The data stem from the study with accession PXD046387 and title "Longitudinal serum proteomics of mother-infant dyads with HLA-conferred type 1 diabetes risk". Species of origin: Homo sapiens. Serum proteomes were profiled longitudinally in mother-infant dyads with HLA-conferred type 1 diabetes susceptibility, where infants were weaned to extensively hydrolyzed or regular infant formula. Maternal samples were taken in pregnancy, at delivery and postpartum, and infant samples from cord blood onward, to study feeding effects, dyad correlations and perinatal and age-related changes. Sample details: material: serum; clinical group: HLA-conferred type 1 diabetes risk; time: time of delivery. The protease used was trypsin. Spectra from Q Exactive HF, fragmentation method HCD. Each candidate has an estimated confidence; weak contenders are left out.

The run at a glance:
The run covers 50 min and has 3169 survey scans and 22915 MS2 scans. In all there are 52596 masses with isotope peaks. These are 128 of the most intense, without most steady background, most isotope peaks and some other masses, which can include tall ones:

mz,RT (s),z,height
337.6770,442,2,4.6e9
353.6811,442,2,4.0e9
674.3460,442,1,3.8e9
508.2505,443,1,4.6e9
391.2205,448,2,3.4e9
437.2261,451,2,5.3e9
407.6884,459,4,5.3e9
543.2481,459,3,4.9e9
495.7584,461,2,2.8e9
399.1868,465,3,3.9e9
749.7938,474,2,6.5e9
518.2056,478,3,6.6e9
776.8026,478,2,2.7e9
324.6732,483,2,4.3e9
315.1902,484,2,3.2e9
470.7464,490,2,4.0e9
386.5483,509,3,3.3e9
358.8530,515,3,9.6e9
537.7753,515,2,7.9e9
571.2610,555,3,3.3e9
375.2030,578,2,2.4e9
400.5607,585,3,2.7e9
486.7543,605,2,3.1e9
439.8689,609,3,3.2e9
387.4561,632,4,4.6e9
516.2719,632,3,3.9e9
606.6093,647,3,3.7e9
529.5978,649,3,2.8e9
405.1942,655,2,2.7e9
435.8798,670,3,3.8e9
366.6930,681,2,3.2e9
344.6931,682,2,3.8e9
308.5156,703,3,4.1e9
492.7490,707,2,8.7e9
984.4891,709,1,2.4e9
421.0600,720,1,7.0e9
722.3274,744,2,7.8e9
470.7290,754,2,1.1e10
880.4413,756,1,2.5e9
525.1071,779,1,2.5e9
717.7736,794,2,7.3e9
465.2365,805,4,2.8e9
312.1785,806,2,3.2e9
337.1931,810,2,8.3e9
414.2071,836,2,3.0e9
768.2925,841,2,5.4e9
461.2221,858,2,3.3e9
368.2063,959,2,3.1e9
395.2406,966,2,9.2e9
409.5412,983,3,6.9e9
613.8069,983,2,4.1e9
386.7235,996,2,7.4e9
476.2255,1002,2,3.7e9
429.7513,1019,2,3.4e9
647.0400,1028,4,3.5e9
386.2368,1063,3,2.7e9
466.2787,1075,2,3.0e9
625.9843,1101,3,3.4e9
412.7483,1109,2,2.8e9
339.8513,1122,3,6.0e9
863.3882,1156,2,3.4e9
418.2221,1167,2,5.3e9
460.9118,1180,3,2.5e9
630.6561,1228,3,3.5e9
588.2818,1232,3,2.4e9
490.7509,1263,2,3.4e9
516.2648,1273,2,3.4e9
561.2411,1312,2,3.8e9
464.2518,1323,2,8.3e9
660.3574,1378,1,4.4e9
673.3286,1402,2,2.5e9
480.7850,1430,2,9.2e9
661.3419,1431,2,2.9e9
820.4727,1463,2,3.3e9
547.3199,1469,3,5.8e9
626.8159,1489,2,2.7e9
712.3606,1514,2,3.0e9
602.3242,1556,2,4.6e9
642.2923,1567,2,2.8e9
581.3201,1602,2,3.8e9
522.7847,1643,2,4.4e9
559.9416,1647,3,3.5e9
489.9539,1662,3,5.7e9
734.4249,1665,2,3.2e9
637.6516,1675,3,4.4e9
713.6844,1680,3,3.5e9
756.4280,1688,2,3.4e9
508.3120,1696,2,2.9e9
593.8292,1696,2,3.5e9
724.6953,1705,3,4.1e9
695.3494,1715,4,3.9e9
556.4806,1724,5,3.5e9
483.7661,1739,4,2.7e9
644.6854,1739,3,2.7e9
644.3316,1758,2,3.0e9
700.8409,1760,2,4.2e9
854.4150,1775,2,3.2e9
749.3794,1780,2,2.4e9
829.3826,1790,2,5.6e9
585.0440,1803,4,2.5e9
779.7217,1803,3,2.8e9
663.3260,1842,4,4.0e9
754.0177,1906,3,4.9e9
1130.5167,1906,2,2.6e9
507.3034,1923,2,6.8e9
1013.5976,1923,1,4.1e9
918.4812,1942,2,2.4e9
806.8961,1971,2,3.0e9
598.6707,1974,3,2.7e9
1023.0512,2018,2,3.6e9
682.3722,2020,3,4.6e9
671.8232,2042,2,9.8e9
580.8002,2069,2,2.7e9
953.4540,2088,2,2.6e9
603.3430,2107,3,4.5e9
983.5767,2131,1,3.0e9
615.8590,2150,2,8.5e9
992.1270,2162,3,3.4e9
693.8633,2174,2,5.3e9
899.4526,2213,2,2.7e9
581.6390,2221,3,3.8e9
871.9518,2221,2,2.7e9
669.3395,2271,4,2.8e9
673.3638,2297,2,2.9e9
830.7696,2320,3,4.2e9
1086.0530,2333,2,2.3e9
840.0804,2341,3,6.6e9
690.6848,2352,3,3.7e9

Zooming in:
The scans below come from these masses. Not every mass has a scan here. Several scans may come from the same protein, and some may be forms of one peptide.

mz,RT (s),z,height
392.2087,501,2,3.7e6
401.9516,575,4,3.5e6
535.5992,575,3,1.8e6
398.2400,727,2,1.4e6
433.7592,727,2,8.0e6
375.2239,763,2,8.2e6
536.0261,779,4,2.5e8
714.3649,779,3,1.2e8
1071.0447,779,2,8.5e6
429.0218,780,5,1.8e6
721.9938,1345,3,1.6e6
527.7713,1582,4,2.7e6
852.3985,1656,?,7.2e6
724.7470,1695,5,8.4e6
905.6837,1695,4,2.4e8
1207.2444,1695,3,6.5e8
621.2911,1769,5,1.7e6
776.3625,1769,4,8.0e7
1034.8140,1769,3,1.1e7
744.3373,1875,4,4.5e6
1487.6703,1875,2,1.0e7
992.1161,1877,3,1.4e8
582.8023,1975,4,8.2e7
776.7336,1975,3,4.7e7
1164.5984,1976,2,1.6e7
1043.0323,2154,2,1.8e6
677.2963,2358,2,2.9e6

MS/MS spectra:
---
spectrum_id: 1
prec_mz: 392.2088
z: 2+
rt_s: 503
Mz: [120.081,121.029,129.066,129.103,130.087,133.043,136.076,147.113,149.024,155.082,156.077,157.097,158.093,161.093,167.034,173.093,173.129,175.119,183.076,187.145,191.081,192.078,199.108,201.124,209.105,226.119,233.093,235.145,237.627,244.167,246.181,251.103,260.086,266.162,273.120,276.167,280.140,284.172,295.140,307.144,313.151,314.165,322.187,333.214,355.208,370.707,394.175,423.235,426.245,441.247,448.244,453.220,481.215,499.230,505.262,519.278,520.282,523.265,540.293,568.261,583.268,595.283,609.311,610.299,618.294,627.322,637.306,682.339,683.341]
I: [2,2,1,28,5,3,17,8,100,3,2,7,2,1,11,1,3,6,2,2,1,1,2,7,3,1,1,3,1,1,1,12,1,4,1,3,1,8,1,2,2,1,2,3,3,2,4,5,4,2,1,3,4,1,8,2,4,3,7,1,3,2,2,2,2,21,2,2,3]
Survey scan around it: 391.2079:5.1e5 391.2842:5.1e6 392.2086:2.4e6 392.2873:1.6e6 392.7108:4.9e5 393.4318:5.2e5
Putative IDs:
1. [Carbamyl]-LSNAAHK 0.85
Protein: Thyroxine-binding globulin (SERPINA7, P05543)
Fragment assignments: 129.103 a1 | 130.087 y1-NH3 | 147.113 y1 | 157.097 b1 | 226.119 b2-H2O | 266.162 y2-H2O | 273.120 int(SNA) | 280.140 int(AAH) | 284.172 y2 | 314.165 y6²⁺ | 355.208 y3 | 426.245 y4 | 523.265 y5-NH3 | 540.293 y5 | 609.311 y6-H2O | 610.299 y6-NH3 | 627.322 y6 | 637.306 b6

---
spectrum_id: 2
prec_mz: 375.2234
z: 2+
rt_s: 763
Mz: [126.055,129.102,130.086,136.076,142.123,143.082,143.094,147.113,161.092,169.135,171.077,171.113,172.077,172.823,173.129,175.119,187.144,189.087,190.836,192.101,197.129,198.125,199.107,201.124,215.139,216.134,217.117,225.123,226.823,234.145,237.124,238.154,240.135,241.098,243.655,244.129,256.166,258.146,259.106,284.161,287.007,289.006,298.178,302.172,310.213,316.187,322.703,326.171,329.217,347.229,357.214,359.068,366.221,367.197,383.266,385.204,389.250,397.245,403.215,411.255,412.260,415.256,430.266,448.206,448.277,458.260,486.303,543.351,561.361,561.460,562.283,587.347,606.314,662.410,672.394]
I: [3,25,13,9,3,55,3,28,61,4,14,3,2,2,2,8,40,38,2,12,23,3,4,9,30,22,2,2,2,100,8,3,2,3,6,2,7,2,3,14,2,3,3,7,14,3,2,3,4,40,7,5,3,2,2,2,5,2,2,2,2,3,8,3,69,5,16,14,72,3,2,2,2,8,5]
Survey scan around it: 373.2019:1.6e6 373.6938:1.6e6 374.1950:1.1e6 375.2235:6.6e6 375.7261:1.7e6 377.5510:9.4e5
Putative IDs:
1. STLTLSK 0.99
Protein: Immunoglobulin kappa light chain (P0DOX7) (or a close relative)
Fragment assignments: 129.102 y1-H2O | 130.086 y1-NH3 | 147.113 y1 | 161.092 a2 | 171.077 b2-H2O | 173.129 int(LS-CO) | 187.144 int(TL-CO) | 189.087 b2 | 197.129 int(TL-H2O) | 201.124 int(LS) | 215.139 int(TL) | 216.134 y2-H2O | 217.117 y2-NH3 | 234.145 y2 | 284.161 b3-H2O | 298.178 int(TLT-H2O) | 302.172 b3 | 316.187 int(TLT) | 322.703 y6-H2O²⁺ | 329.217 y3-H2O | 347.229 y3 | 366.221 prec-H2O²⁺ | 403.215 b4 | 415.256 int(LTLS) | 430.266 y4-H2O | 448.277 y4 | 543.351 y5-H2O | 561.361 y5 | 662.410 y6

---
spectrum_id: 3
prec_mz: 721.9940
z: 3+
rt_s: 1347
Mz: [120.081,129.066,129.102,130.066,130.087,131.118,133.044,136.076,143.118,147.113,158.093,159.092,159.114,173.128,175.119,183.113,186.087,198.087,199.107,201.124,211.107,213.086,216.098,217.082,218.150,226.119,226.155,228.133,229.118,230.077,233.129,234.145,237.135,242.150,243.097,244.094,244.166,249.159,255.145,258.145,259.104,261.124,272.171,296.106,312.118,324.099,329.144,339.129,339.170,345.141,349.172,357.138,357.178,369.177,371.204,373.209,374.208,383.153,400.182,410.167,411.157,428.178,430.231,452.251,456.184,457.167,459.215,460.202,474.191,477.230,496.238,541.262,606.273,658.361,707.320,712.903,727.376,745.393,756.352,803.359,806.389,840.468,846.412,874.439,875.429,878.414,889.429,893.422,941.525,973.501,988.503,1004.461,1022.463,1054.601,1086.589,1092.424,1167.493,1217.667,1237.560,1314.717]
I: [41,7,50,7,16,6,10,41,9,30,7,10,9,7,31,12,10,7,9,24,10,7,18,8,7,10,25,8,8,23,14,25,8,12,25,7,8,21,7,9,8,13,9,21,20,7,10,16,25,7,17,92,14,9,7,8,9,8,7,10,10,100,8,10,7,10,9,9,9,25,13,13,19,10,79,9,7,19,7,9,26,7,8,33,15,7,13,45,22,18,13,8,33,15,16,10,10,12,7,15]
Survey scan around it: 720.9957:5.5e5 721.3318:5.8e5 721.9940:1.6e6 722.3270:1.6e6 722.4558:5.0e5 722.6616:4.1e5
Putative IDs:
1. [Formyl]-VDNALQSGNSQESVTEQDSK 0.85
Protein: Immunoglobulin kappa light chain (P0DOX7) (or a close relative)
Fragment assignments: 129.102 y1-H2O | 130.087 y1-NH3 | 147.113 y1 | 234.145 y2 | 243.097 b2 | 259.104 int(SGN) | 329.144 a3 | 339.129 b3-H2O | 345.141 int(SQE) | 349.172 y3 | 357.138 b3 | 400.182 a4 | 410.167 b4-H2O | 428.178 b4 | 459.215 y4-H2O | 460.202 y4-NH3 | 477.230 y4 | 541.262 b5 | 606.273 y5 | 707.320 y6 | 756.352 b7 | 803.359 y15-H2O²⁺ | 806.389 y7 | 893.422 y8 | 1004.461 y9-H2O | 1022.463 y9 | 1237.560 y11

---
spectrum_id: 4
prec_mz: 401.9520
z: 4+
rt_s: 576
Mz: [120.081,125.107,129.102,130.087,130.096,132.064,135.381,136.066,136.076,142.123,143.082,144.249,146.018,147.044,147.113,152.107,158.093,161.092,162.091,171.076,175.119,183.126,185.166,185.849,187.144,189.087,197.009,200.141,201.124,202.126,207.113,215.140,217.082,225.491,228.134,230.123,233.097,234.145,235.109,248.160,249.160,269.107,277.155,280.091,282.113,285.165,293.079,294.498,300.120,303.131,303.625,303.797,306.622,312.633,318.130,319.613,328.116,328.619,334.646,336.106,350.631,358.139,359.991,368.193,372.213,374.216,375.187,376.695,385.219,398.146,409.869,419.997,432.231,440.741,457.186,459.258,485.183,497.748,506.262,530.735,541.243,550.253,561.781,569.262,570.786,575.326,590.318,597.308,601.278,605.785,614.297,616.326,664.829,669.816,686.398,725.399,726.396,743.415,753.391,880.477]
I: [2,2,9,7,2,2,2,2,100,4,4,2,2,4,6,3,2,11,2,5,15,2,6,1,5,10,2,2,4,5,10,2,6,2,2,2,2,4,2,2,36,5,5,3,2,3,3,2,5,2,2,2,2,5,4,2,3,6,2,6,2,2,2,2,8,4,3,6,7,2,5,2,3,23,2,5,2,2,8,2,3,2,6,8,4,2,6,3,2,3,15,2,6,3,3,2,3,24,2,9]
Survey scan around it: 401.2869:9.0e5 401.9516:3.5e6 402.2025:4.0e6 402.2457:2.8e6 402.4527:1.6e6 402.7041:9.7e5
Putative IDs:
1. YLTSEMHGARPGASK 0.99
Protein: von Willebrand factor (VWF, P04275)
Fragment assignments: 129.102 y1-H2O | 130.087 y1-NH3 | 136.076 Y immonium | 147.113 y1 | 161.092 int(TS-CO) | 171.076 int(TS-H2O) | 187.144 int(LT-CO) | 189.087 int(TS) | 215.140 int(LT) | 217.082 int(SE) | 234.145 y2 | 249.160 a2 | 269.107 int(MH) | 277.155 b2 | 285.165 int(GAR) | 300.120 int(TSE-H2O) | 318.130 int(TSE) | 372.213 y8²⁺ | 409.869 y12³⁺ | 432.231 y9-NH3²⁺ | 440.741 y9²⁺ | 459.258 y5 | 485.183 int(SEMH) | 497.748 y10-NH3²⁺ | 506.262 y10²⁺ | 561.781 y11-H2O²⁺ | 570.786 y11²⁺ | 605.785 y12-NH3²⁺ | 614.297 y12²⁺ | 664.829 y13²⁺ | 686.398 y7 | 725.399 y8-H2O | 726.396 y8-NH3 | 743.415 y8 | 880.477 y9

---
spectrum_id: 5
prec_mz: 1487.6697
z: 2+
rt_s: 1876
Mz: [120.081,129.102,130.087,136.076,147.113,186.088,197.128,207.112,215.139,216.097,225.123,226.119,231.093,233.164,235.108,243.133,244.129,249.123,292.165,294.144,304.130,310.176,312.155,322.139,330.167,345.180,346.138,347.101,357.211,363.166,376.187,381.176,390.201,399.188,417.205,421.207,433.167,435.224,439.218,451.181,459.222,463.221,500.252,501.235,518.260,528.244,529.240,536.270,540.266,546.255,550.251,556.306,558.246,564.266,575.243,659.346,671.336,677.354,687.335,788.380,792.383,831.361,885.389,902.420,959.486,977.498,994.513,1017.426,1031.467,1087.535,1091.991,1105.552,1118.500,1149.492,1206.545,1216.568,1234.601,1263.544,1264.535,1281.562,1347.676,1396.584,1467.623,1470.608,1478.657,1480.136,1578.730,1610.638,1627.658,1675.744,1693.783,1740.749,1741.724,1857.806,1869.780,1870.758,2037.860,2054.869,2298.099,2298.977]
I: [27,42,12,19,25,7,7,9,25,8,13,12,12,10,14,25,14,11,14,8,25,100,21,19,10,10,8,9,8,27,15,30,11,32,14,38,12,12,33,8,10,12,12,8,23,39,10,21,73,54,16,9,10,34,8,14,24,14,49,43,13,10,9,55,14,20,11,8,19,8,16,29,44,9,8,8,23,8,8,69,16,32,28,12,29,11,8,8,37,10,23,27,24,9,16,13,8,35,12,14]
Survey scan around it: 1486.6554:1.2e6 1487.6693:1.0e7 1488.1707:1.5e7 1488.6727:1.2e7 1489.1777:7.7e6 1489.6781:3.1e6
Putative IDs:
1. ELSSFIDKGQELC[Carbamidomethyl]ADYSENTFTEYK 0.99
Protein: Vitamin D-binding protein (GC, P02774)
Fragment assignments: 120.081 F immonium | 129.102 y1-H2O | 130.087 y1-NH3 | 136.076 Y immonium | 147.113 y1 | 186.088 int(GQ) | 207.112 int(SF-CO) | 215.139 a2 | 216.097 int(NT) | 225.123 b2-H2O | 235.108 int(SF) | 243.133 b2 | 244.129 int(DK) | 249.123 int(TF) | 292.165 y2-H2O | 304.130 int(SSF-H2O) | 310.176 y2 | 312.155 b3-H2O | 322.139 int(SSF) | 330.167 b3 | 347.101 int(C[Carbamidomethyl]AD) | 357.211 int(IDK) | 363.166 int(NTF) | 376.187 int(FID) | 399.188 b4-H2O | 417.205 b4 | 421.207 y3-H2O | 435.224 int(LSSF) | 439.218 y3 | 463.221 int(SFID) | 536.270 a5 | 540.266 y4 | 546.255 b5-H2O | 564.266 b5 | 659.346 b6-H2O | 677.354 b6 | 687.335 y5 | 788.380 y6 | 792.383 b7 | 885.389 y7-NH3 | 902.420 y7 | 959.486 b9-H2O | 977.498 b9 | 1031.467 y8 | 1087.535 b10-H2O | 1091.991 y18²⁺ | 1105.552 b10 | 1118.500 y9 | 1149.492 y19²⁺ | 1216.568 b11-H2O | 1234.601 b11 | 1263.544 y10-H2O | 1264.535 y10-NH3 | 1281.562 y10 | 1347.676 b12 | 1396.584 y11 | 1467.623 y12 | 1478.657 prec-H2O²⁺ | 1578.730 b14 | 1610.638 y13-NH3 | 1627.658 y13 | 1675.744 b15-H2O | 1693.783 b15 | 1740.749 y14 | 1869.780 y15 | 2037.860 y17-NH3 | 2054.869 y17

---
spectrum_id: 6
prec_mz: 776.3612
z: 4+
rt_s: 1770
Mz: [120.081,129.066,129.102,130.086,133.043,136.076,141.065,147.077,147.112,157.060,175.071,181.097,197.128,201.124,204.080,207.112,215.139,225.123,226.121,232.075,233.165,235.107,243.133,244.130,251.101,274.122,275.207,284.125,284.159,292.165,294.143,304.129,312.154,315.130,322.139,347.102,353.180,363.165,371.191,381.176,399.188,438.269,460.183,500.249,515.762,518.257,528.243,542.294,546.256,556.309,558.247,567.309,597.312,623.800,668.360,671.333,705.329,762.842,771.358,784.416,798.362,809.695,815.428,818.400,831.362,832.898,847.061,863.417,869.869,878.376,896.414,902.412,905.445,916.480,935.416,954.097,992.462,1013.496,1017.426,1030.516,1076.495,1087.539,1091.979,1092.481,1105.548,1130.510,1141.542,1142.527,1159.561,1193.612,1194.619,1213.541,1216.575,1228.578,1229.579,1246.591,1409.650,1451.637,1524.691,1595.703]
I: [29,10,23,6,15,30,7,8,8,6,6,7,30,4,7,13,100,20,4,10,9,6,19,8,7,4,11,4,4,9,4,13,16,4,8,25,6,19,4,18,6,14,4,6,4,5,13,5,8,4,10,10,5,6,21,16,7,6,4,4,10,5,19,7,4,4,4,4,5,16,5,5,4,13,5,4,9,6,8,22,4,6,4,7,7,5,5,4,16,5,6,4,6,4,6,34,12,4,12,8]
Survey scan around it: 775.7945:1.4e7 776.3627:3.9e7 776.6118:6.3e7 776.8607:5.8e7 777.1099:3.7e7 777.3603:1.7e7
Against scan 5, the neutral mass is about 128.09 Da heavier. The peaks in common include that scan's b2, b10 and y1. Moved by the same mass: scan 5's y2 to 438.269 (y3 here), y3 to 567.309 (y4 here), y4 to 668.360 (y5 here), y5 to 815.428 (y6 here), y6 to 916.480 (y7 here).
Putative IDs:
1. ELSSFIDKGQELC[Carbamidomethyl]ADYSENTFTEYKK 0.99
Protein: Vitamin D-binding protein (GC, P02774)
Fragment assignments: 120.081 F immonium | 129.102 y1-H2O | 130.086 y1-NH3 | 133.043 C(cam) immonium | 136.076 Y immonium | 147.077 int(SS-CO) | 147.112 y1 | 157.060 int(SS-H2O) | 175.071 int(SS) | 201.124 int(LS) | 204.080 int(C[Carbamidomethyl]A-CO) | 207.112 int(SF-CO) | 215.139 a2 | 225.123 b2-H2O | 232.075 int(C[Carbamidomethyl]A) | 235.107 int(SF) | 243.133 b2 | 244.130 int(DK) | 251.101 int(YS) | 274.122 int(LC[Carbamidomethyl]) | 275.207 y2 | 284.159 y4²⁺ | 292.165 int(YK) | 304.129 int(SSF-H2O) | 312.154 b3-H2O | 315.130 int(GQE) | 322.139 int(SSF) | 347.102 int(C[Carbamidomethyl]AD) | 353.180 int(QEL-H2O) | 363.165 int(NTF) | 371.191 int(QEL) | 399.188 b4-H2O | 438.269 y3 | 460.183 int(LC[Carbamidomethyl]AD) | 515.762 y8²⁺ | 546.256 b5-H2O | 567.309 y4 | 623.800 y10²⁺ | 668.360 y5 | 705.329 y11²⁺ | 762.842 y12²⁺ | 798.362 y13²⁺ | 815.428 y6 | 847.061 y21³⁺ | 869.869 y14-NH3²⁺ | 878.376 y14²⁺ | 916.480 y7 | 954.097 y24³⁺ | 1013.496 y8-NH3 | 1030.516 y8 | 1087.539 b10-H2O | 1091.979 y18²⁺ | 1092.481 y18²⁺+i | 1105.548 b10 | 1141.542 y9-H2O | 1142.527 y9-NH3 | 1159.561 y9 | 1213.541 y20²⁺ | 1216.575 b11-H2O | 1228.578 y10-H2O | 1229.579 y10-H2O+i | 1246.591 y10 | 1409.650 y11 | 1524.691 y12 | 1595.703 y13

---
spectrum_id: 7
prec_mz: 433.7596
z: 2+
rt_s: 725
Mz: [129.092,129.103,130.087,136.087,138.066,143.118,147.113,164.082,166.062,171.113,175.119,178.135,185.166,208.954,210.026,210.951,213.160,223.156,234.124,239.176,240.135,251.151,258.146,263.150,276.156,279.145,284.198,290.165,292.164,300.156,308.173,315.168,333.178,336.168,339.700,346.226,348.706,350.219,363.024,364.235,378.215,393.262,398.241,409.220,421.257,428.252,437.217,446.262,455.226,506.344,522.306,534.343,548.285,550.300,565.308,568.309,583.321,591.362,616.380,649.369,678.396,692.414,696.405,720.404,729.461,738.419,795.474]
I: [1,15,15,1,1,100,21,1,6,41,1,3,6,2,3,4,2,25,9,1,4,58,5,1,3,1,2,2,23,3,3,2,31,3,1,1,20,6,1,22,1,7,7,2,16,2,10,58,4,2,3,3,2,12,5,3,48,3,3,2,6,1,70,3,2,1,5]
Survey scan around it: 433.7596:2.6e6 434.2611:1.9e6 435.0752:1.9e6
Putative IDs:
1. AVLHIGEK 0.99
Protein: Thyroxine-binding globulin (SERPINA7, P05543)
Fragment assignments: 129.103 y1-H2O | 130.087 y1-NH3 | 143.118 a2 | 147.113 y1 | 171.113 b2 | 185.166 int(VL-CO) | 213.160 int(VL) | 223.156 int(LH-CO) | 251.151 int(LH) | 258.146 y2-H2O | 276.156 y2 | 284.198 b3 | 292.164 y5²⁺ | 300.156 int(IGE) | 308.173 int(HIG) | 315.168 y3-H2O | 333.178 y3 | 339.700 y6-H2O²⁺ | 348.706 y6²⁺ | 350.219 int(VLH) | 364.235 int(LHI) | 393.262 a4 | 398.241 y7²⁺ | 421.257 b4 | 428.252 y4-H2O | 437.217 int(HIGE) | 446.262 y4 | 506.344 a5 | 534.343 b5 | 565.308 y5-H2O | 583.321 y5 | 591.362 b6 | 678.396 y6-H2O | 692.414 a7 | 696.405 y6 | 720.404 b7 | 795.474 y7

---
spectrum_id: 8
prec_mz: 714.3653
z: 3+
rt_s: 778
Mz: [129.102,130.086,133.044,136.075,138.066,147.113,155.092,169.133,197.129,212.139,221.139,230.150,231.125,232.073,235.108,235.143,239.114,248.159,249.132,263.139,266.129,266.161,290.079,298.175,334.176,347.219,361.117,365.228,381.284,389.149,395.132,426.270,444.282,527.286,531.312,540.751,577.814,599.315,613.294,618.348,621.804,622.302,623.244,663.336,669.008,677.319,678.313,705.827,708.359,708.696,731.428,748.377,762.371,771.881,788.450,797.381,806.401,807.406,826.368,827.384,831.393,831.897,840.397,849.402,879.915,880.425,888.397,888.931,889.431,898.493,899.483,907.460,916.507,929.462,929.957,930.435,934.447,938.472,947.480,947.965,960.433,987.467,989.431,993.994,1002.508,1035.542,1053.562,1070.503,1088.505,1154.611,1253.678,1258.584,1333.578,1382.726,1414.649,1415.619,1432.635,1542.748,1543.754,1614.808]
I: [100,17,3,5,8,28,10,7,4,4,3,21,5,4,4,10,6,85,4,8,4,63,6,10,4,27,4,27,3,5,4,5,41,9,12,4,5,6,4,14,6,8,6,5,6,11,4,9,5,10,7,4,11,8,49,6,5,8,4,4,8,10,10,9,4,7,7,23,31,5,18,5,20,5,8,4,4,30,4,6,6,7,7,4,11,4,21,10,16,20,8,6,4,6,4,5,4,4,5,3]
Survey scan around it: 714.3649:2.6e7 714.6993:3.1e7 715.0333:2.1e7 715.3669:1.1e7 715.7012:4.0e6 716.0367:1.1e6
Putative IDs:
1. HKVYAC[Carbamidomethyl]EVTHQGLSSPVTK 0.99
Protein: Immunoglobulin kappa light chain (P0DOX7) (or a close relative)
Fragment assignments: 129.102 y1-H2O | 130.086 y1-NH3 | 133.044 C(cam) immonium | 136.075 Y immonium | 147.113 y1 | 169.133 int(PV-CO) | 197.129 int(PV) | 230.150 y2-H2O | 232.073 int(AC[Carbamidomethyl]) | 235.108 int(YA) | 235.143 int(VY-CO) | 239.114 int(TH) | 248.159 y2 | 249.132 b2-NH3 | 263.139 int(VY) | 266.161 b2 | 290.079 int(C[Carbamidomethyl]E) | 298.175 int(PVT) | 334.176 int(VYA) | 347.219 b3-H2O | 361.117 int(AC[Carbamidomethyl]E) | 365.228 b3 | 389.149 int(C[Carbamidomethyl]EV) | 426.270 y4-H2O | 444.282 y4 | 527.286 y10²⁺ | 531.312 y5 | 577.814 y11²⁺ | 613.294 b10²⁺ | 618.348 y6 | 677.319 b11²⁺ | 705.827 b12²⁺ | 708.359 prec-H2O³⁺ | 708.696 prec-NH3³⁺ | 731.428 y7 | 762.371 b13²⁺ | 771.881 y14²⁺ | 788.450 y8 | 797.381 b14-NH3²⁺ | 807.406 y15²⁺ | 840.397 b15-H2O²⁺ | 849.402 b15²⁺ | 879.915 y16-H2O²⁺ | 880.425 y16-NH3²⁺ | 888.397 b7 | 888.931 y16²⁺ | 889.431 b16-NH3²⁺ | 898.493 y9-H2O | 899.483 y9-NH3 | 916.507 y9 | 929.462 y17-H2O²⁺ | 929.957 y17-NH3²⁺ | 938.472 y17²⁺ | 987.467 b8 | 993.994 y18-NH3²⁺ | 1002.508 y18²⁺ | 1035.542 y10-H2O | 1053.562 y10 | 1070.503 b9-H2O | 1088.505 b9 | 1154.611 y11 | 1253.678 y12 | 1382.726 y13 | 1542.748 y14 | 1543.754 y14+i

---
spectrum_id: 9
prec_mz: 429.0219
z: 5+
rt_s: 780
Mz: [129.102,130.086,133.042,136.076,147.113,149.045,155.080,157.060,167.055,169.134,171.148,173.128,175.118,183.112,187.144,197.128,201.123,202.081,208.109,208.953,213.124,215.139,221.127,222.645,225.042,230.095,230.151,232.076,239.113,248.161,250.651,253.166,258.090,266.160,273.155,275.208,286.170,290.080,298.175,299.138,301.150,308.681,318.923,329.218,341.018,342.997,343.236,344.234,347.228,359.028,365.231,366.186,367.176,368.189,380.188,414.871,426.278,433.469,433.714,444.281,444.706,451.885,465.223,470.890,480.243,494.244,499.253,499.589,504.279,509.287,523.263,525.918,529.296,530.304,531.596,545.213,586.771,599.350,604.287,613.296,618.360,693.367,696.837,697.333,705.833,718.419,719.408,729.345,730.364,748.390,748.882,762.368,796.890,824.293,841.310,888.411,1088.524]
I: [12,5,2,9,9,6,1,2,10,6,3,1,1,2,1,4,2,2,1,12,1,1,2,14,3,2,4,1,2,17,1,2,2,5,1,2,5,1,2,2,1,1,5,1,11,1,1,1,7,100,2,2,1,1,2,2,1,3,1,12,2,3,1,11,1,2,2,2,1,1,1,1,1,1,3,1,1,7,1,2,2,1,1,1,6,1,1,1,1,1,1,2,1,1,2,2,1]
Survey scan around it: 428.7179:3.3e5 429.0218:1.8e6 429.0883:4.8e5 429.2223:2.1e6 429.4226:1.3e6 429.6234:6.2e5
The same neutral mass as scan 8, at another charge and at about the same time. The peaks in common include that scan's b7, b9, b10²⁺, b12²⁺, b13²⁺, y1, y2 and y4.
Putative IDs:
1. HKVYAC[Carbamidomethyl]EVTHQGLSSPVTK 0.99
Protein: Immunoglobulin kappa light chain (P0DOX7) (or a close relative)
Fragment assignments: 129.102 y1-H2O | 130.086 y1-NH3 | 133.042 C(cam) immonium | 136.076 Y immonium | 147.113 y1 | 222.645 y4²⁺ | 230.151 y2-H2O | 248.161 y2 | 266.160 b2 | 298.175 int(PVT) | 329.218 y3-H2O | 347.228 y3 | 365.231 b3 | 380.188 b6²⁺ | 426.278 y4-H2O | 444.281 y4 | 444.706 b7²⁺ | 451.885 b11³⁺ | 470.890 b12³⁺ | 494.244 b8²⁺ | 604.287 b10-H2O²⁺ | 613.296 b10²⁺ | 696.837 b12-H2O²⁺ | 697.333 b12-H2O²⁺+i | 705.833 b12²⁺ | 762.368 b13²⁺ | 796.890 b14-H2O²⁺ | 888.411 b7 | 1088.524 b9

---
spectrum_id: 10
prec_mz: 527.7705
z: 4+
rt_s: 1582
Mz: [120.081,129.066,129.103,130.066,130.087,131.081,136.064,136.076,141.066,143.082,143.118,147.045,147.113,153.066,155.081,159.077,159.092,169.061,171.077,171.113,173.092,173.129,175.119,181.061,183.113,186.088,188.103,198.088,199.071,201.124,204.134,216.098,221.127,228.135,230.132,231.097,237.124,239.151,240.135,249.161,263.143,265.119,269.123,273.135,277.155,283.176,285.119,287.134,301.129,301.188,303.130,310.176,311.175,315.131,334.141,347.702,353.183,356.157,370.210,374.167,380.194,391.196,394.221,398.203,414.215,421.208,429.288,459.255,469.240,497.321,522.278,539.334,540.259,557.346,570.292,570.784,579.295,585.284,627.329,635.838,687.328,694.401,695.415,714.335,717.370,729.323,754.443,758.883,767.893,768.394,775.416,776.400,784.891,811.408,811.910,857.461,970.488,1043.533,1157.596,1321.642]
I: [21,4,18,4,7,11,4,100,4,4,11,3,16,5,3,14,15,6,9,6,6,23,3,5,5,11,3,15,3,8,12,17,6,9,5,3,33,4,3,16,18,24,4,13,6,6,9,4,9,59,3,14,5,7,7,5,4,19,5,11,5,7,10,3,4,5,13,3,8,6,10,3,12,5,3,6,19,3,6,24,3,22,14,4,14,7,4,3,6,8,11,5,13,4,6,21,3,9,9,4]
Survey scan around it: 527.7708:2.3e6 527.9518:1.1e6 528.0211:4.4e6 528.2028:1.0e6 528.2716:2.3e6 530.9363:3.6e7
Putative IDs:
1. ASQSIN[Deamidated]TWLAWYQQKPGK picked at isotope +1 0.70
2. ASQSINTWLAWYQ[Deamidated]QKPGK picked at isotope +1 0.20
Protein: Immunoglobulin kappa light chain (P0DOX7)
Fragment assignments, taking the likeliest candidate: 129.103 y1-H2O | 130.087 y1-NH3 | 131.081 a2 | 136.076 Y immonium | 141.066 b2-H2O | 147.113 y1 | 159.077 b2 | 159.092 W immonium | 204.134 y2 | 269.123 b3-H2O | 283.176 y3-H2O | 285.119 int(SQS-H2O) | 287.134 b3 | 301.188 y3 | 303.130 int(SQS) | 356.157 b4-H2O | 374.167 b4 | 469.240 b5-H2O | 557.346 y5

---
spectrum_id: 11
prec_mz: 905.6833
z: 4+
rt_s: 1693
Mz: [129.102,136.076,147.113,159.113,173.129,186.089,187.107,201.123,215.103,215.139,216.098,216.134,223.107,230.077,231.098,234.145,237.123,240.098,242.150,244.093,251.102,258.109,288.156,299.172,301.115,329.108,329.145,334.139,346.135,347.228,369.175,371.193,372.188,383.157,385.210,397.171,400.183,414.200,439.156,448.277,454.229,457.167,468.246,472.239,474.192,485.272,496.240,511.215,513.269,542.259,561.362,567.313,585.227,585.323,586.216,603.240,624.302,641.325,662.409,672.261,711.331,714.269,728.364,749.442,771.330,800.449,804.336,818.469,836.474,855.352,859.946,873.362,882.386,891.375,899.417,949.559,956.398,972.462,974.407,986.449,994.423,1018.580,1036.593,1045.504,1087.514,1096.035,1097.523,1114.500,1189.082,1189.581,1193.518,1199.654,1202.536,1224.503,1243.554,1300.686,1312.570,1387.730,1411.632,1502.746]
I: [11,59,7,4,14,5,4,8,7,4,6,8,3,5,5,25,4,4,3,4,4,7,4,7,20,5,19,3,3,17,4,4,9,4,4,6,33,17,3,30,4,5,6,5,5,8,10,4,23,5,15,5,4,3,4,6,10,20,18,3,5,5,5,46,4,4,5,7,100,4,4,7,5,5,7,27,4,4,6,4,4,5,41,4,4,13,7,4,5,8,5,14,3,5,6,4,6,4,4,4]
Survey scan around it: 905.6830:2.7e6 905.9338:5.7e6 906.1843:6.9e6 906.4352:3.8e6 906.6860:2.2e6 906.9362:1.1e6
Against scan 2, this peptide measures about 2870.27 Da heavier. The peaks in common include scan 2's y1, y2, y3, y4, y5 and y6.
Putative IDs:
1. VDNALQSGNSQESVTEQDSKDSTYSLSSTLTLSK 0.99
Protein: Immunoglobulin kappa light chain (P0DOX7) (or a close relative)
Fragment assignments: 129.102 y1-H2O | 136.076 Y immonium | 147.113 y1 | 173.129 int(VT-CO) | 186.089 int(NA) | 187.107 a2 | 201.123 int(VT) | 215.103 b2 | 215.139 int(TL) | 216.098 int(QS) | 216.134 y2-H2O | 223.107 int(YS-CO) | 230.077 int(DN) | 231.098 int(TE) | 234.145 y2 | 240.098 int(QE-H2O) | 242.150 int(LQ) | 244.093 int(QD) | 251.102 int(YS) | 258.109 int(QE) | 288.156 int(SVT) | 299.172 int(NAL) | 301.115 int(DNA) | 329.145 b3 | 346.135 int(SGNS) | 347.228 y3 | 372.188 a4 | 383.157 b4-NH3 | 400.183 b4 | 414.200 int(DNAL) | 448.277 y4 | 485.272 a5 | 496.240 b5-NH3 | 513.269 b5 | 561.362 y5 | 624.302 b6-NH3 | 641.325 b6 | 662.409 y6 | 711.331 b7-NH3 | 728.364 b7 | 749.442 y7 | 818.469 y8-H2O | 836.474 y8 | 882.386 b9-NH3 | 899.417 b9 | 949.559 y9 | 986.449 b10 | 1018.580 y10-H2O | 1036.593 y10 | 1045.504 y19²⁺ | 1087.514 y20-NH3²⁺ | 1096.035 y20²⁺ | 1189.082 y22²⁺ | 1189.581 y22²⁺+i | 1199.654 y11 | 1202.536 b23-NH3²⁺ | 1243.554 b12 | 1312.570 b13-H2O | 1387.730 y13 | 1411.632 b14-H2O | 1502.746 y14

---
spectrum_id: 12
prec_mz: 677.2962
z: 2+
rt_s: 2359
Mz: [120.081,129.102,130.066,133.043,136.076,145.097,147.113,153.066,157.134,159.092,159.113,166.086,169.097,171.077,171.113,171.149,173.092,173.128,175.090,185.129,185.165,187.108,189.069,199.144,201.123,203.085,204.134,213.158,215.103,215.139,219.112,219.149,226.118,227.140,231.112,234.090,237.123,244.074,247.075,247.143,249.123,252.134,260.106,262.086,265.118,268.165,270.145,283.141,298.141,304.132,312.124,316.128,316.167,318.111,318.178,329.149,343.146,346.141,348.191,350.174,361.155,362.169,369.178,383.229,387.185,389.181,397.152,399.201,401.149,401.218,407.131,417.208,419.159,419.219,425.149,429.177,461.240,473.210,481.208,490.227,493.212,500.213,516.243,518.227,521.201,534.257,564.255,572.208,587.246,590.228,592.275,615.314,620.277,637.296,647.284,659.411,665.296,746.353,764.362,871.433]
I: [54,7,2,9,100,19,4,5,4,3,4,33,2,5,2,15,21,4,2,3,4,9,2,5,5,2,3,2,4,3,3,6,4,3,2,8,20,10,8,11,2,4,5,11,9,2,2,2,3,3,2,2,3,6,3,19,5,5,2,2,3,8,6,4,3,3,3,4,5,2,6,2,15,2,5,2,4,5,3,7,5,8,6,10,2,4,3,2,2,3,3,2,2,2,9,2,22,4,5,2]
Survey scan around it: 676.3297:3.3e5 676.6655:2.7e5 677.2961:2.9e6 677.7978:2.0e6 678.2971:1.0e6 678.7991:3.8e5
Putative IDs:
1. TAMDVFVC[Carbamidomethyl]TYF 0.99
Protein: Vitamin D-binding protein (GC, P02774)
Fragment assignments: 120.081 F immonium | 133.043 C(cam) immonium | 136.076 Y immonium | 145.097 a2 | 166.086 y1 | 173.092 b2 | 175.090 int(AM-CO) | 187.108 int(DV-CO) | 203.085 int(AM) | 215.103 int(DV) | 219.149 int(VF-CO) | 234.090 int(C[Carbamidomethyl]T-CO) | 237.123 int(TY-CO) | 244.074 int(C[Carbamidomethyl]T-H2O) | 247.075 int(MD) | 247.143 int(VF) | 260.106 int(VC[Carbamidomethyl]) | 262.086 int(C[Carbamidomethyl]T) | 265.118 int(TY) | 304.132 b3 | 318.111 int(AMD) | 329.149 y2 | 346.141 int(MDV) | 361.155 int(VC[Carbamidomethyl]T) | 362.169 int(DVF) | 401.149 b4-H2O | 419.159 b4 | 425.149 int(C[Carbamidomethyl]TY) | 461.240 int(DVFV) | 493.212 int(MDVF) | 500.213 b5-H2O | 518.227 b5 | 590.228 y4 | 647.284 b6-H2O | 665.296 b6 | 746.353 b7-H2O | 764.362 b7

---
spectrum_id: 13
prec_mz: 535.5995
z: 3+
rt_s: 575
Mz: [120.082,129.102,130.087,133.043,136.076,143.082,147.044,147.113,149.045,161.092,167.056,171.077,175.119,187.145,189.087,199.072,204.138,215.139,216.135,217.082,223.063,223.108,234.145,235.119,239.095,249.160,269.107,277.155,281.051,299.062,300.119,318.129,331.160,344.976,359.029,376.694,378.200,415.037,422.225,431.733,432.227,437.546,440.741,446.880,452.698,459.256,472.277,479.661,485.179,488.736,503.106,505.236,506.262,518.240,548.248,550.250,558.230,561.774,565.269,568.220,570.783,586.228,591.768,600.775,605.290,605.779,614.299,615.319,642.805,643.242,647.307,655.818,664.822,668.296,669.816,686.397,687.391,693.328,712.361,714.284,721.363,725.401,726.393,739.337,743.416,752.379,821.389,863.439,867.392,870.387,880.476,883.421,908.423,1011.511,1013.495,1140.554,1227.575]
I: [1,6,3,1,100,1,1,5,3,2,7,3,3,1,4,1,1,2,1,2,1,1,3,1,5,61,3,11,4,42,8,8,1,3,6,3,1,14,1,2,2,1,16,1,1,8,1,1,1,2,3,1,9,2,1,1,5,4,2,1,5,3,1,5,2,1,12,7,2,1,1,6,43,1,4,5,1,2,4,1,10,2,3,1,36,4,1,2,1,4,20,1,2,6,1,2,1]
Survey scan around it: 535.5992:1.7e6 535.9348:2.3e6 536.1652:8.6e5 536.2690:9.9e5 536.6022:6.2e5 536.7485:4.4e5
Same neutral mass as scan 4, at another charge and at about the same time. Shared peaks include scan 4's y7, y8, y9, y9²⁺, y10²⁺, y11²⁺, y12²⁺ and y13²⁺.
Putative IDs:
1. YLTSEMHGARPGASK 0.99
Protein: von Willebrand factor (VWF, P04275)
Fragment assignments: 129.102 y1-H2O | 130.087 y1-NH3 | 136.076 Y immonium | 147.113 y1 | 161.092 int(TS-CO) | 171.077 int(TS-H2O) | 187.145 int(LT-CO) | 189.087 int(TS) | 199.072 int(SE-H2O) | 215.139 int(LT) | 216.135 y2-H2O | 217.082 int(SE) | 234.145 y2 | 249.160 a2 | 269.107 int(MH) | 277.155 b2 | 300.119 int(TSE-H2O) | 318.129 int(TSE) | 378.200 b3 | 422.225 int(HGAR) | 431.733 y9-H2O²⁺ | 432.227 y9-NH3²⁺ | 440.741 y9²⁺ | 459.256 y5 | 485.179 int(SEMH) | 506.262 y10²⁺ | 561.774 y11-H2O²⁺ | 570.783 y11²⁺ | 605.290 y12-H2O²⁺ | 605.779 y12-NH3²⁺ | 614.299 y12²⁺ | 655.818 y13-H2O²⁺ | 664.822 y13²⁺ | 686.397 y7 | 712.361 y14-H2O²⁺ | 721.363 y14²⁺ | 725.401 y8-H2O | 726.393 y8-NH3 | 743.416 y8 | 880.476 y9 | 1011.511 y10 | 1140.554 y11

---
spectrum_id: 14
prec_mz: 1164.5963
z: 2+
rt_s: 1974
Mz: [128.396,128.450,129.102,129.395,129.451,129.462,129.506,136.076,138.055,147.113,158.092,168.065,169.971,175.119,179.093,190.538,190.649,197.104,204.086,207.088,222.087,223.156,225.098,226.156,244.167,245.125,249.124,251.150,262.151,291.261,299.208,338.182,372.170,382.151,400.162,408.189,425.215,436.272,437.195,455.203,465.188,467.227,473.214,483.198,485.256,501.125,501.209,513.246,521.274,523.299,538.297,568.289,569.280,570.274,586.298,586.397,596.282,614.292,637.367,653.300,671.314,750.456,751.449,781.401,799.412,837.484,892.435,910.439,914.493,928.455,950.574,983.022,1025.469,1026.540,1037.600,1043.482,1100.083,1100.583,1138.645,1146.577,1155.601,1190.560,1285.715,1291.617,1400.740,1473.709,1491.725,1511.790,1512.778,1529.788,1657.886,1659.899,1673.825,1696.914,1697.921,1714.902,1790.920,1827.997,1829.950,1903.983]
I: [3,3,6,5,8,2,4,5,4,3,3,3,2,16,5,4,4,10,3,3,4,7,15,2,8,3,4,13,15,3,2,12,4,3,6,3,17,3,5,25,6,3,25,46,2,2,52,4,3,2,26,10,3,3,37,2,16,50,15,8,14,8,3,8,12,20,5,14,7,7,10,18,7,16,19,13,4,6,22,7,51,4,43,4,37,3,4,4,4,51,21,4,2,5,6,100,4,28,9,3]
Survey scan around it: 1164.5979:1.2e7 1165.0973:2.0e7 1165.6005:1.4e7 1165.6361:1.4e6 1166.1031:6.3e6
Putative IDs:
1. EFSHLGKEDFTSLSLVLYSR 0.99
Protein: Vitamin D-binding protein (GC, P02774)
Fragment assignments: 136.076 Y immonium | 158.092 y1-NH3 | 175.119 y1 | 197.104 int(SH-CO) | 207.088 int(SH-H2O) | 223.156 int(HL-CO) | 225.098 int(SH) | 245.125 y2-NH3 | 249.124 a2 | 251.150 int(HL) | 262.151 y2 | 299.208 int(LGK) | 338.182 int(SHL) | 372.170 int(FSH) | 408.189 y3-NH3 | 425.215 y3 | 473.214 a4 | 483.198 b4-H2O | 501.209 b4 | 521.274 y4-NH3 | 538.297 y4 | 586.298 a5 | 596.282 b5-H2O | 614.292 b5 | 637.367 y5 | 653.300 b6-H2O | 671.314 b6 | 750.456 y6 | 781.401 b7-H2O | 799.412 b7 | 837.484 y7 | 910.439 b8-H2O | 914.493 y16²⁺ | 928.455 b8 | 950.574 y8 | 983.022 y17²⁺ | 1025.469 b9-H2O | 1026.540 y18²⁺ | 1037.600 y9 | 1043.482 b9 | 1100.083 y19²⁺ | 1100.583 y19²⁺+i | 1138.645 y10 | 1155.601 prec-H2O²⁺ | 1190.560 b10 | 1285.715 y11 | 1291.617 b11 | 1400.740 y12 | 1473.709 b13-H2O | 1491.725 b13 | 1511.790 y13-H2O | 1512.778 y13-NH3 | 1529.788 y13 | 1657.886 y14 | 1673.825 b15-H2O | 1696.914 y15-H2O | 1697.921 y15-H2O+i | 1714.902 y15 | 1790.920 b16 | 1827.997 y16 | 1903.983 b17

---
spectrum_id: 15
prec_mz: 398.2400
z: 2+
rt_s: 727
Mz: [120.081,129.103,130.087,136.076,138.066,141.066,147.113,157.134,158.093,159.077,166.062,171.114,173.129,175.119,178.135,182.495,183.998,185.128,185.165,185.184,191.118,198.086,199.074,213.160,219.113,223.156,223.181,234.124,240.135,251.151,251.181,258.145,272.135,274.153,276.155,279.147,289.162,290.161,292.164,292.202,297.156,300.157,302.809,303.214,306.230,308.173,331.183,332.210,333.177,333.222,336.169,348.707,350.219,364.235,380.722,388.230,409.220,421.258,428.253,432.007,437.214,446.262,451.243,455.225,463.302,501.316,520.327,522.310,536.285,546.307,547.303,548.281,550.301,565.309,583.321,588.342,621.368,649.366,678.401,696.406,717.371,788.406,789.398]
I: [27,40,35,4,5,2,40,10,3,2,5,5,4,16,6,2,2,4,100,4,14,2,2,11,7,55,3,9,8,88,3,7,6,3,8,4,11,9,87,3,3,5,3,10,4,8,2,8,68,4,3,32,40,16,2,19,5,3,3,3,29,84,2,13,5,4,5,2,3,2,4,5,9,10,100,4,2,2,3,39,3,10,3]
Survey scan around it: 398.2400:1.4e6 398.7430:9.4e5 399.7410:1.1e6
Against scan 7, the neutral mass is about 71.04 Da lighter. The peaks in common include that scan's y1, y2, y3, y4, y5, y5²⁺, y6 and y6²⁺. Shifted by that mass: scan 7's b3 to 213.160 (b2 here), b4 to 350.219 (b3 here), b5 to 463.302 (b4 here), b6 to 520.327 (b5 here), b7 to 649.366 (b6 here).
Putative IDs:
1. VLHIGEK 0.99
Protein: Thyroxine-binding globulin (SERPINA7, P05543)
Fragment assignments: 129.103 y1-H2O | 130.087 y1-NH3 | 147.113 y1 | 171.114 int(IG) | 185.165 a2 | 213.160 b2 | 223.156 int(LH-CO) | 251.151 int(LH) | 258.145 y2-H2O | 276.155 y2 | 292.164 y5²⁺ | 300.157 int(IGE) | 308.173 int(HIG) | 332.210 b3-H2O | 333.177 y3 | 348.707 y6²⁺ | 350.219 b3 | 364.235 int(LHI) | 421.258 int(LHIG) | 428.253 y4-H2O | 437.214 int(HIGE) | 446.262 y4 | 463.302 b4 | 520.327 b5 | 565.309 y5-H2O | 583.321 y5 | 649.366 b6 | 678.401 y6-H2O | 696.406 y6

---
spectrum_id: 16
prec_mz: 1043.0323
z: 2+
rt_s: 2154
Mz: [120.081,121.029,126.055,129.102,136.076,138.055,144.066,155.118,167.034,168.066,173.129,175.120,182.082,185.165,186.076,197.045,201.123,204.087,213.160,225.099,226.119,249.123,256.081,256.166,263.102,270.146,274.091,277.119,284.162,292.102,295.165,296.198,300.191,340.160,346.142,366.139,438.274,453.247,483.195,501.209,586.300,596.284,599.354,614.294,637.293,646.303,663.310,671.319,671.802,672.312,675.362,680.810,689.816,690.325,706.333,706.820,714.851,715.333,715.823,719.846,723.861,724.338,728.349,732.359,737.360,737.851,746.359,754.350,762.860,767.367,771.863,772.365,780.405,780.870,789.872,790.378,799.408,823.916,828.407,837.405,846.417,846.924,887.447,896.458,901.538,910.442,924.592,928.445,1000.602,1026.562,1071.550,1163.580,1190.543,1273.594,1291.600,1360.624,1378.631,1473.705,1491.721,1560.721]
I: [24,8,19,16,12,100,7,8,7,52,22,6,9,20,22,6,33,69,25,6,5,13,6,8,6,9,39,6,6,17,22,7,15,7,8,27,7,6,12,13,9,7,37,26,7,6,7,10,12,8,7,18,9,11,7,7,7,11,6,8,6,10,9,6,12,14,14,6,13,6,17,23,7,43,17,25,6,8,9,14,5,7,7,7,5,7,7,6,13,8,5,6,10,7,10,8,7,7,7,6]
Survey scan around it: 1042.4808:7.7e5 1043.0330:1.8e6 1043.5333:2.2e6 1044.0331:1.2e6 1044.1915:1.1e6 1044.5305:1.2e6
Against scan 14, the neutral mass is about 243.13 Da lighter. Shared peaks include that scan's b4, b5, b6, b7, b8, b10, b11 and b13. Moved by the same mass: that scan's y3 to 182.082 (y1 here), y4 to 295.165 (y2 here).
Putative IDs:
1. EFSHLGKEDFTSLSLVLY 0.99
Protein: Vitamin D-binding protein (GC, P02774)
Fragment assignments: 120.081 F immonium | 136.076 Y immonium | 182.082 y1 | 249.123 a2 | 277.119 b2 | 295.165 y2 | 300.191 int(SLV) | 346.142 b3-H2O | 483.195 b4-H2O | 501.209 b4 | 586.300 a5 | 596.284 b5-H2O | 614.294 b5 | 637.293 b11-H2O²⁺ | 646.303 b11²⁺ | 671.319 b6 | 680.810 b12-H2O²⁺ | 689.816 b12²⁺ | 737.360 b13-H2O²⁺ | 737.851 b13-NH3²⁺ | 746.359 b13²⁺ | 780.870 b14-H2O²⁺ | 789.872 b14²⁺ | 790.378 b14²⁺+i | 799.408 b7 | 837.405 b15-H2O²⁺ | 846.417 b15²⁺ | 846.924 b15²⁺+i | 887.447 b16-NH3²⁺ | 896.458 y16-NH3²⁺ | 910.442 b8-H2O | 928.445 b8 | 1190.543 b10 | 1273.594 b11-H2O | 1291.600 b11 | 1360.624 b12-H2O | 1378.631 b12 | 1473.705 b13-H2O | 1491.721 b13 | 1560.721 b14-H2O

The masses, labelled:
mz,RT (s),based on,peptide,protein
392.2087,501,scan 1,[Carbamyl]-LSNAAHK,SERPINA7
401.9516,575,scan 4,YLTSEMHGARPGASK,VWF
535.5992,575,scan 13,YLTSEMHGARPGASK,VWF
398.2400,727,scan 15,VLHIGEK,SERPINA7
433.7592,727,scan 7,AVLHIGEK,SERPINA7
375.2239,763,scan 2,STLTLSK,Immunoglobulin kappa light chain (P0DOX7) (or a close relative)
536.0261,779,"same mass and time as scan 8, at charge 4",HKVYAC[Carbamidomethyl]EVTHQGLSSPVTK,Immunoglobulin kappa light chain (P0DOX7) (or a close relative)
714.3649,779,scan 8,HKVYAC[Carbamidomethyl]EVTHQGLSSPVTK,Immunoglobulin kappa light chain (P0DOX7) (or a close relative)
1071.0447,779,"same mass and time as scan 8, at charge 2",HKVYAC[Carbamidomethyl]EVTHQGLSSPVTK,Immunoglobulin kappa light chain (P0DOX7) (or a close relative)
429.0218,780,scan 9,HKVYAC[Carbamidomethyl]EVTHQGLSSPVTK,Immunoglobulin kappa light chain (P0DOX7) (or a close relative)
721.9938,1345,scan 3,[Formyl]-VDNALQSGNSQESVTEQDSK,Immunoglobulin kappa light chain (P0DOX7) (or a close relative)
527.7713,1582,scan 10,ASQSIN[Deamidated]TWLAWYQQKPGK picked at isotope +1 (uncertain),Immunoglobulin kappa light chain (P0DOX7)
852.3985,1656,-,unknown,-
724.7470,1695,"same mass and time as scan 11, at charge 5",VDNALQSGNSQESVTEQDSKDSTYSLSSTLTLSK,Immunoglobulin kappa light chain (P0DOX7) (or a close relative)
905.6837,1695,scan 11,VDNALQSGNSQESVTEQDSKDSTYSLSSTLTLSK,Immunoglobulin kappa light chain (P0DOX7) (or a close relative)
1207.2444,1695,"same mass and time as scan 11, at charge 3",VDNALQSGNSQESVTEQDSKDSTYSLSSTLTLSK,Immunoglobulin kappa light chain (P0DOX7) (or a close relative)
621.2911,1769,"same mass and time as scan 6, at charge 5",ELSSFIDKGQELC[Carbamidomethyl]ADYSENTFTEYKK,GC
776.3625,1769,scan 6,ELSSFIDKGQELC[Carbamidomethyl]ADYSENTFTEYKK,GC
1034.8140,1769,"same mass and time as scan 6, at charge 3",ELSSFIDKGQELC[Carbamidomethyl]ADYSENTFTEYKK,GC
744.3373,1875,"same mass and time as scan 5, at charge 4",ELSSFIDKGQELC[Carbamidomethyl]ADYSENTFTEYK,GC
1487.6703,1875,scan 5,ELSSFIDKGQELC[Carbamidomethyl]ADYSENTFTEYK,GC
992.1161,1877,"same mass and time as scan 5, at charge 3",ELSSFIDKGQELC[Carbamidomethyl]ADYSENTFTEYK,GC
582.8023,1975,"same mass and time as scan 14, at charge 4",EFSHLGKEDFTSLSLVLYSR,GC
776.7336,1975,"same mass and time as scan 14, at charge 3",EFSHLGKEDFTSLSLVLYSR,GC
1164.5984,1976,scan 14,EFSHLGKEDFTSLSLVLYSR,GC
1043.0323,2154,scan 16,EFSHLGKEDFTSLSLVLY,GC
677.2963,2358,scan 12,TAMDVFVC[Carbamidomethyl]TYF,GC

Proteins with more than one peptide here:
- Scans 1, 7 and 15: 3 peptides of Thyroxine-binding globulin (SERPINA7, P05543). These scans cover residues 346-360 of its 415 residues.
- Scans 2, 3, 8, 9, 10 and 11: 5 peptides of Immunoglobulin kappa light chain (P0DOX7). These scans cover residues 25-42, 150-183 and 189-207 of its 214 residues. 4 of the peptides could also come from a close relative.
- Scans 5, 6, 12, 14 and 16: 5 peptides of Vitamin D-binding protein (GC, P02774). These scans cover residues 31-50, 304-314 and 395-420 of its 474 residues.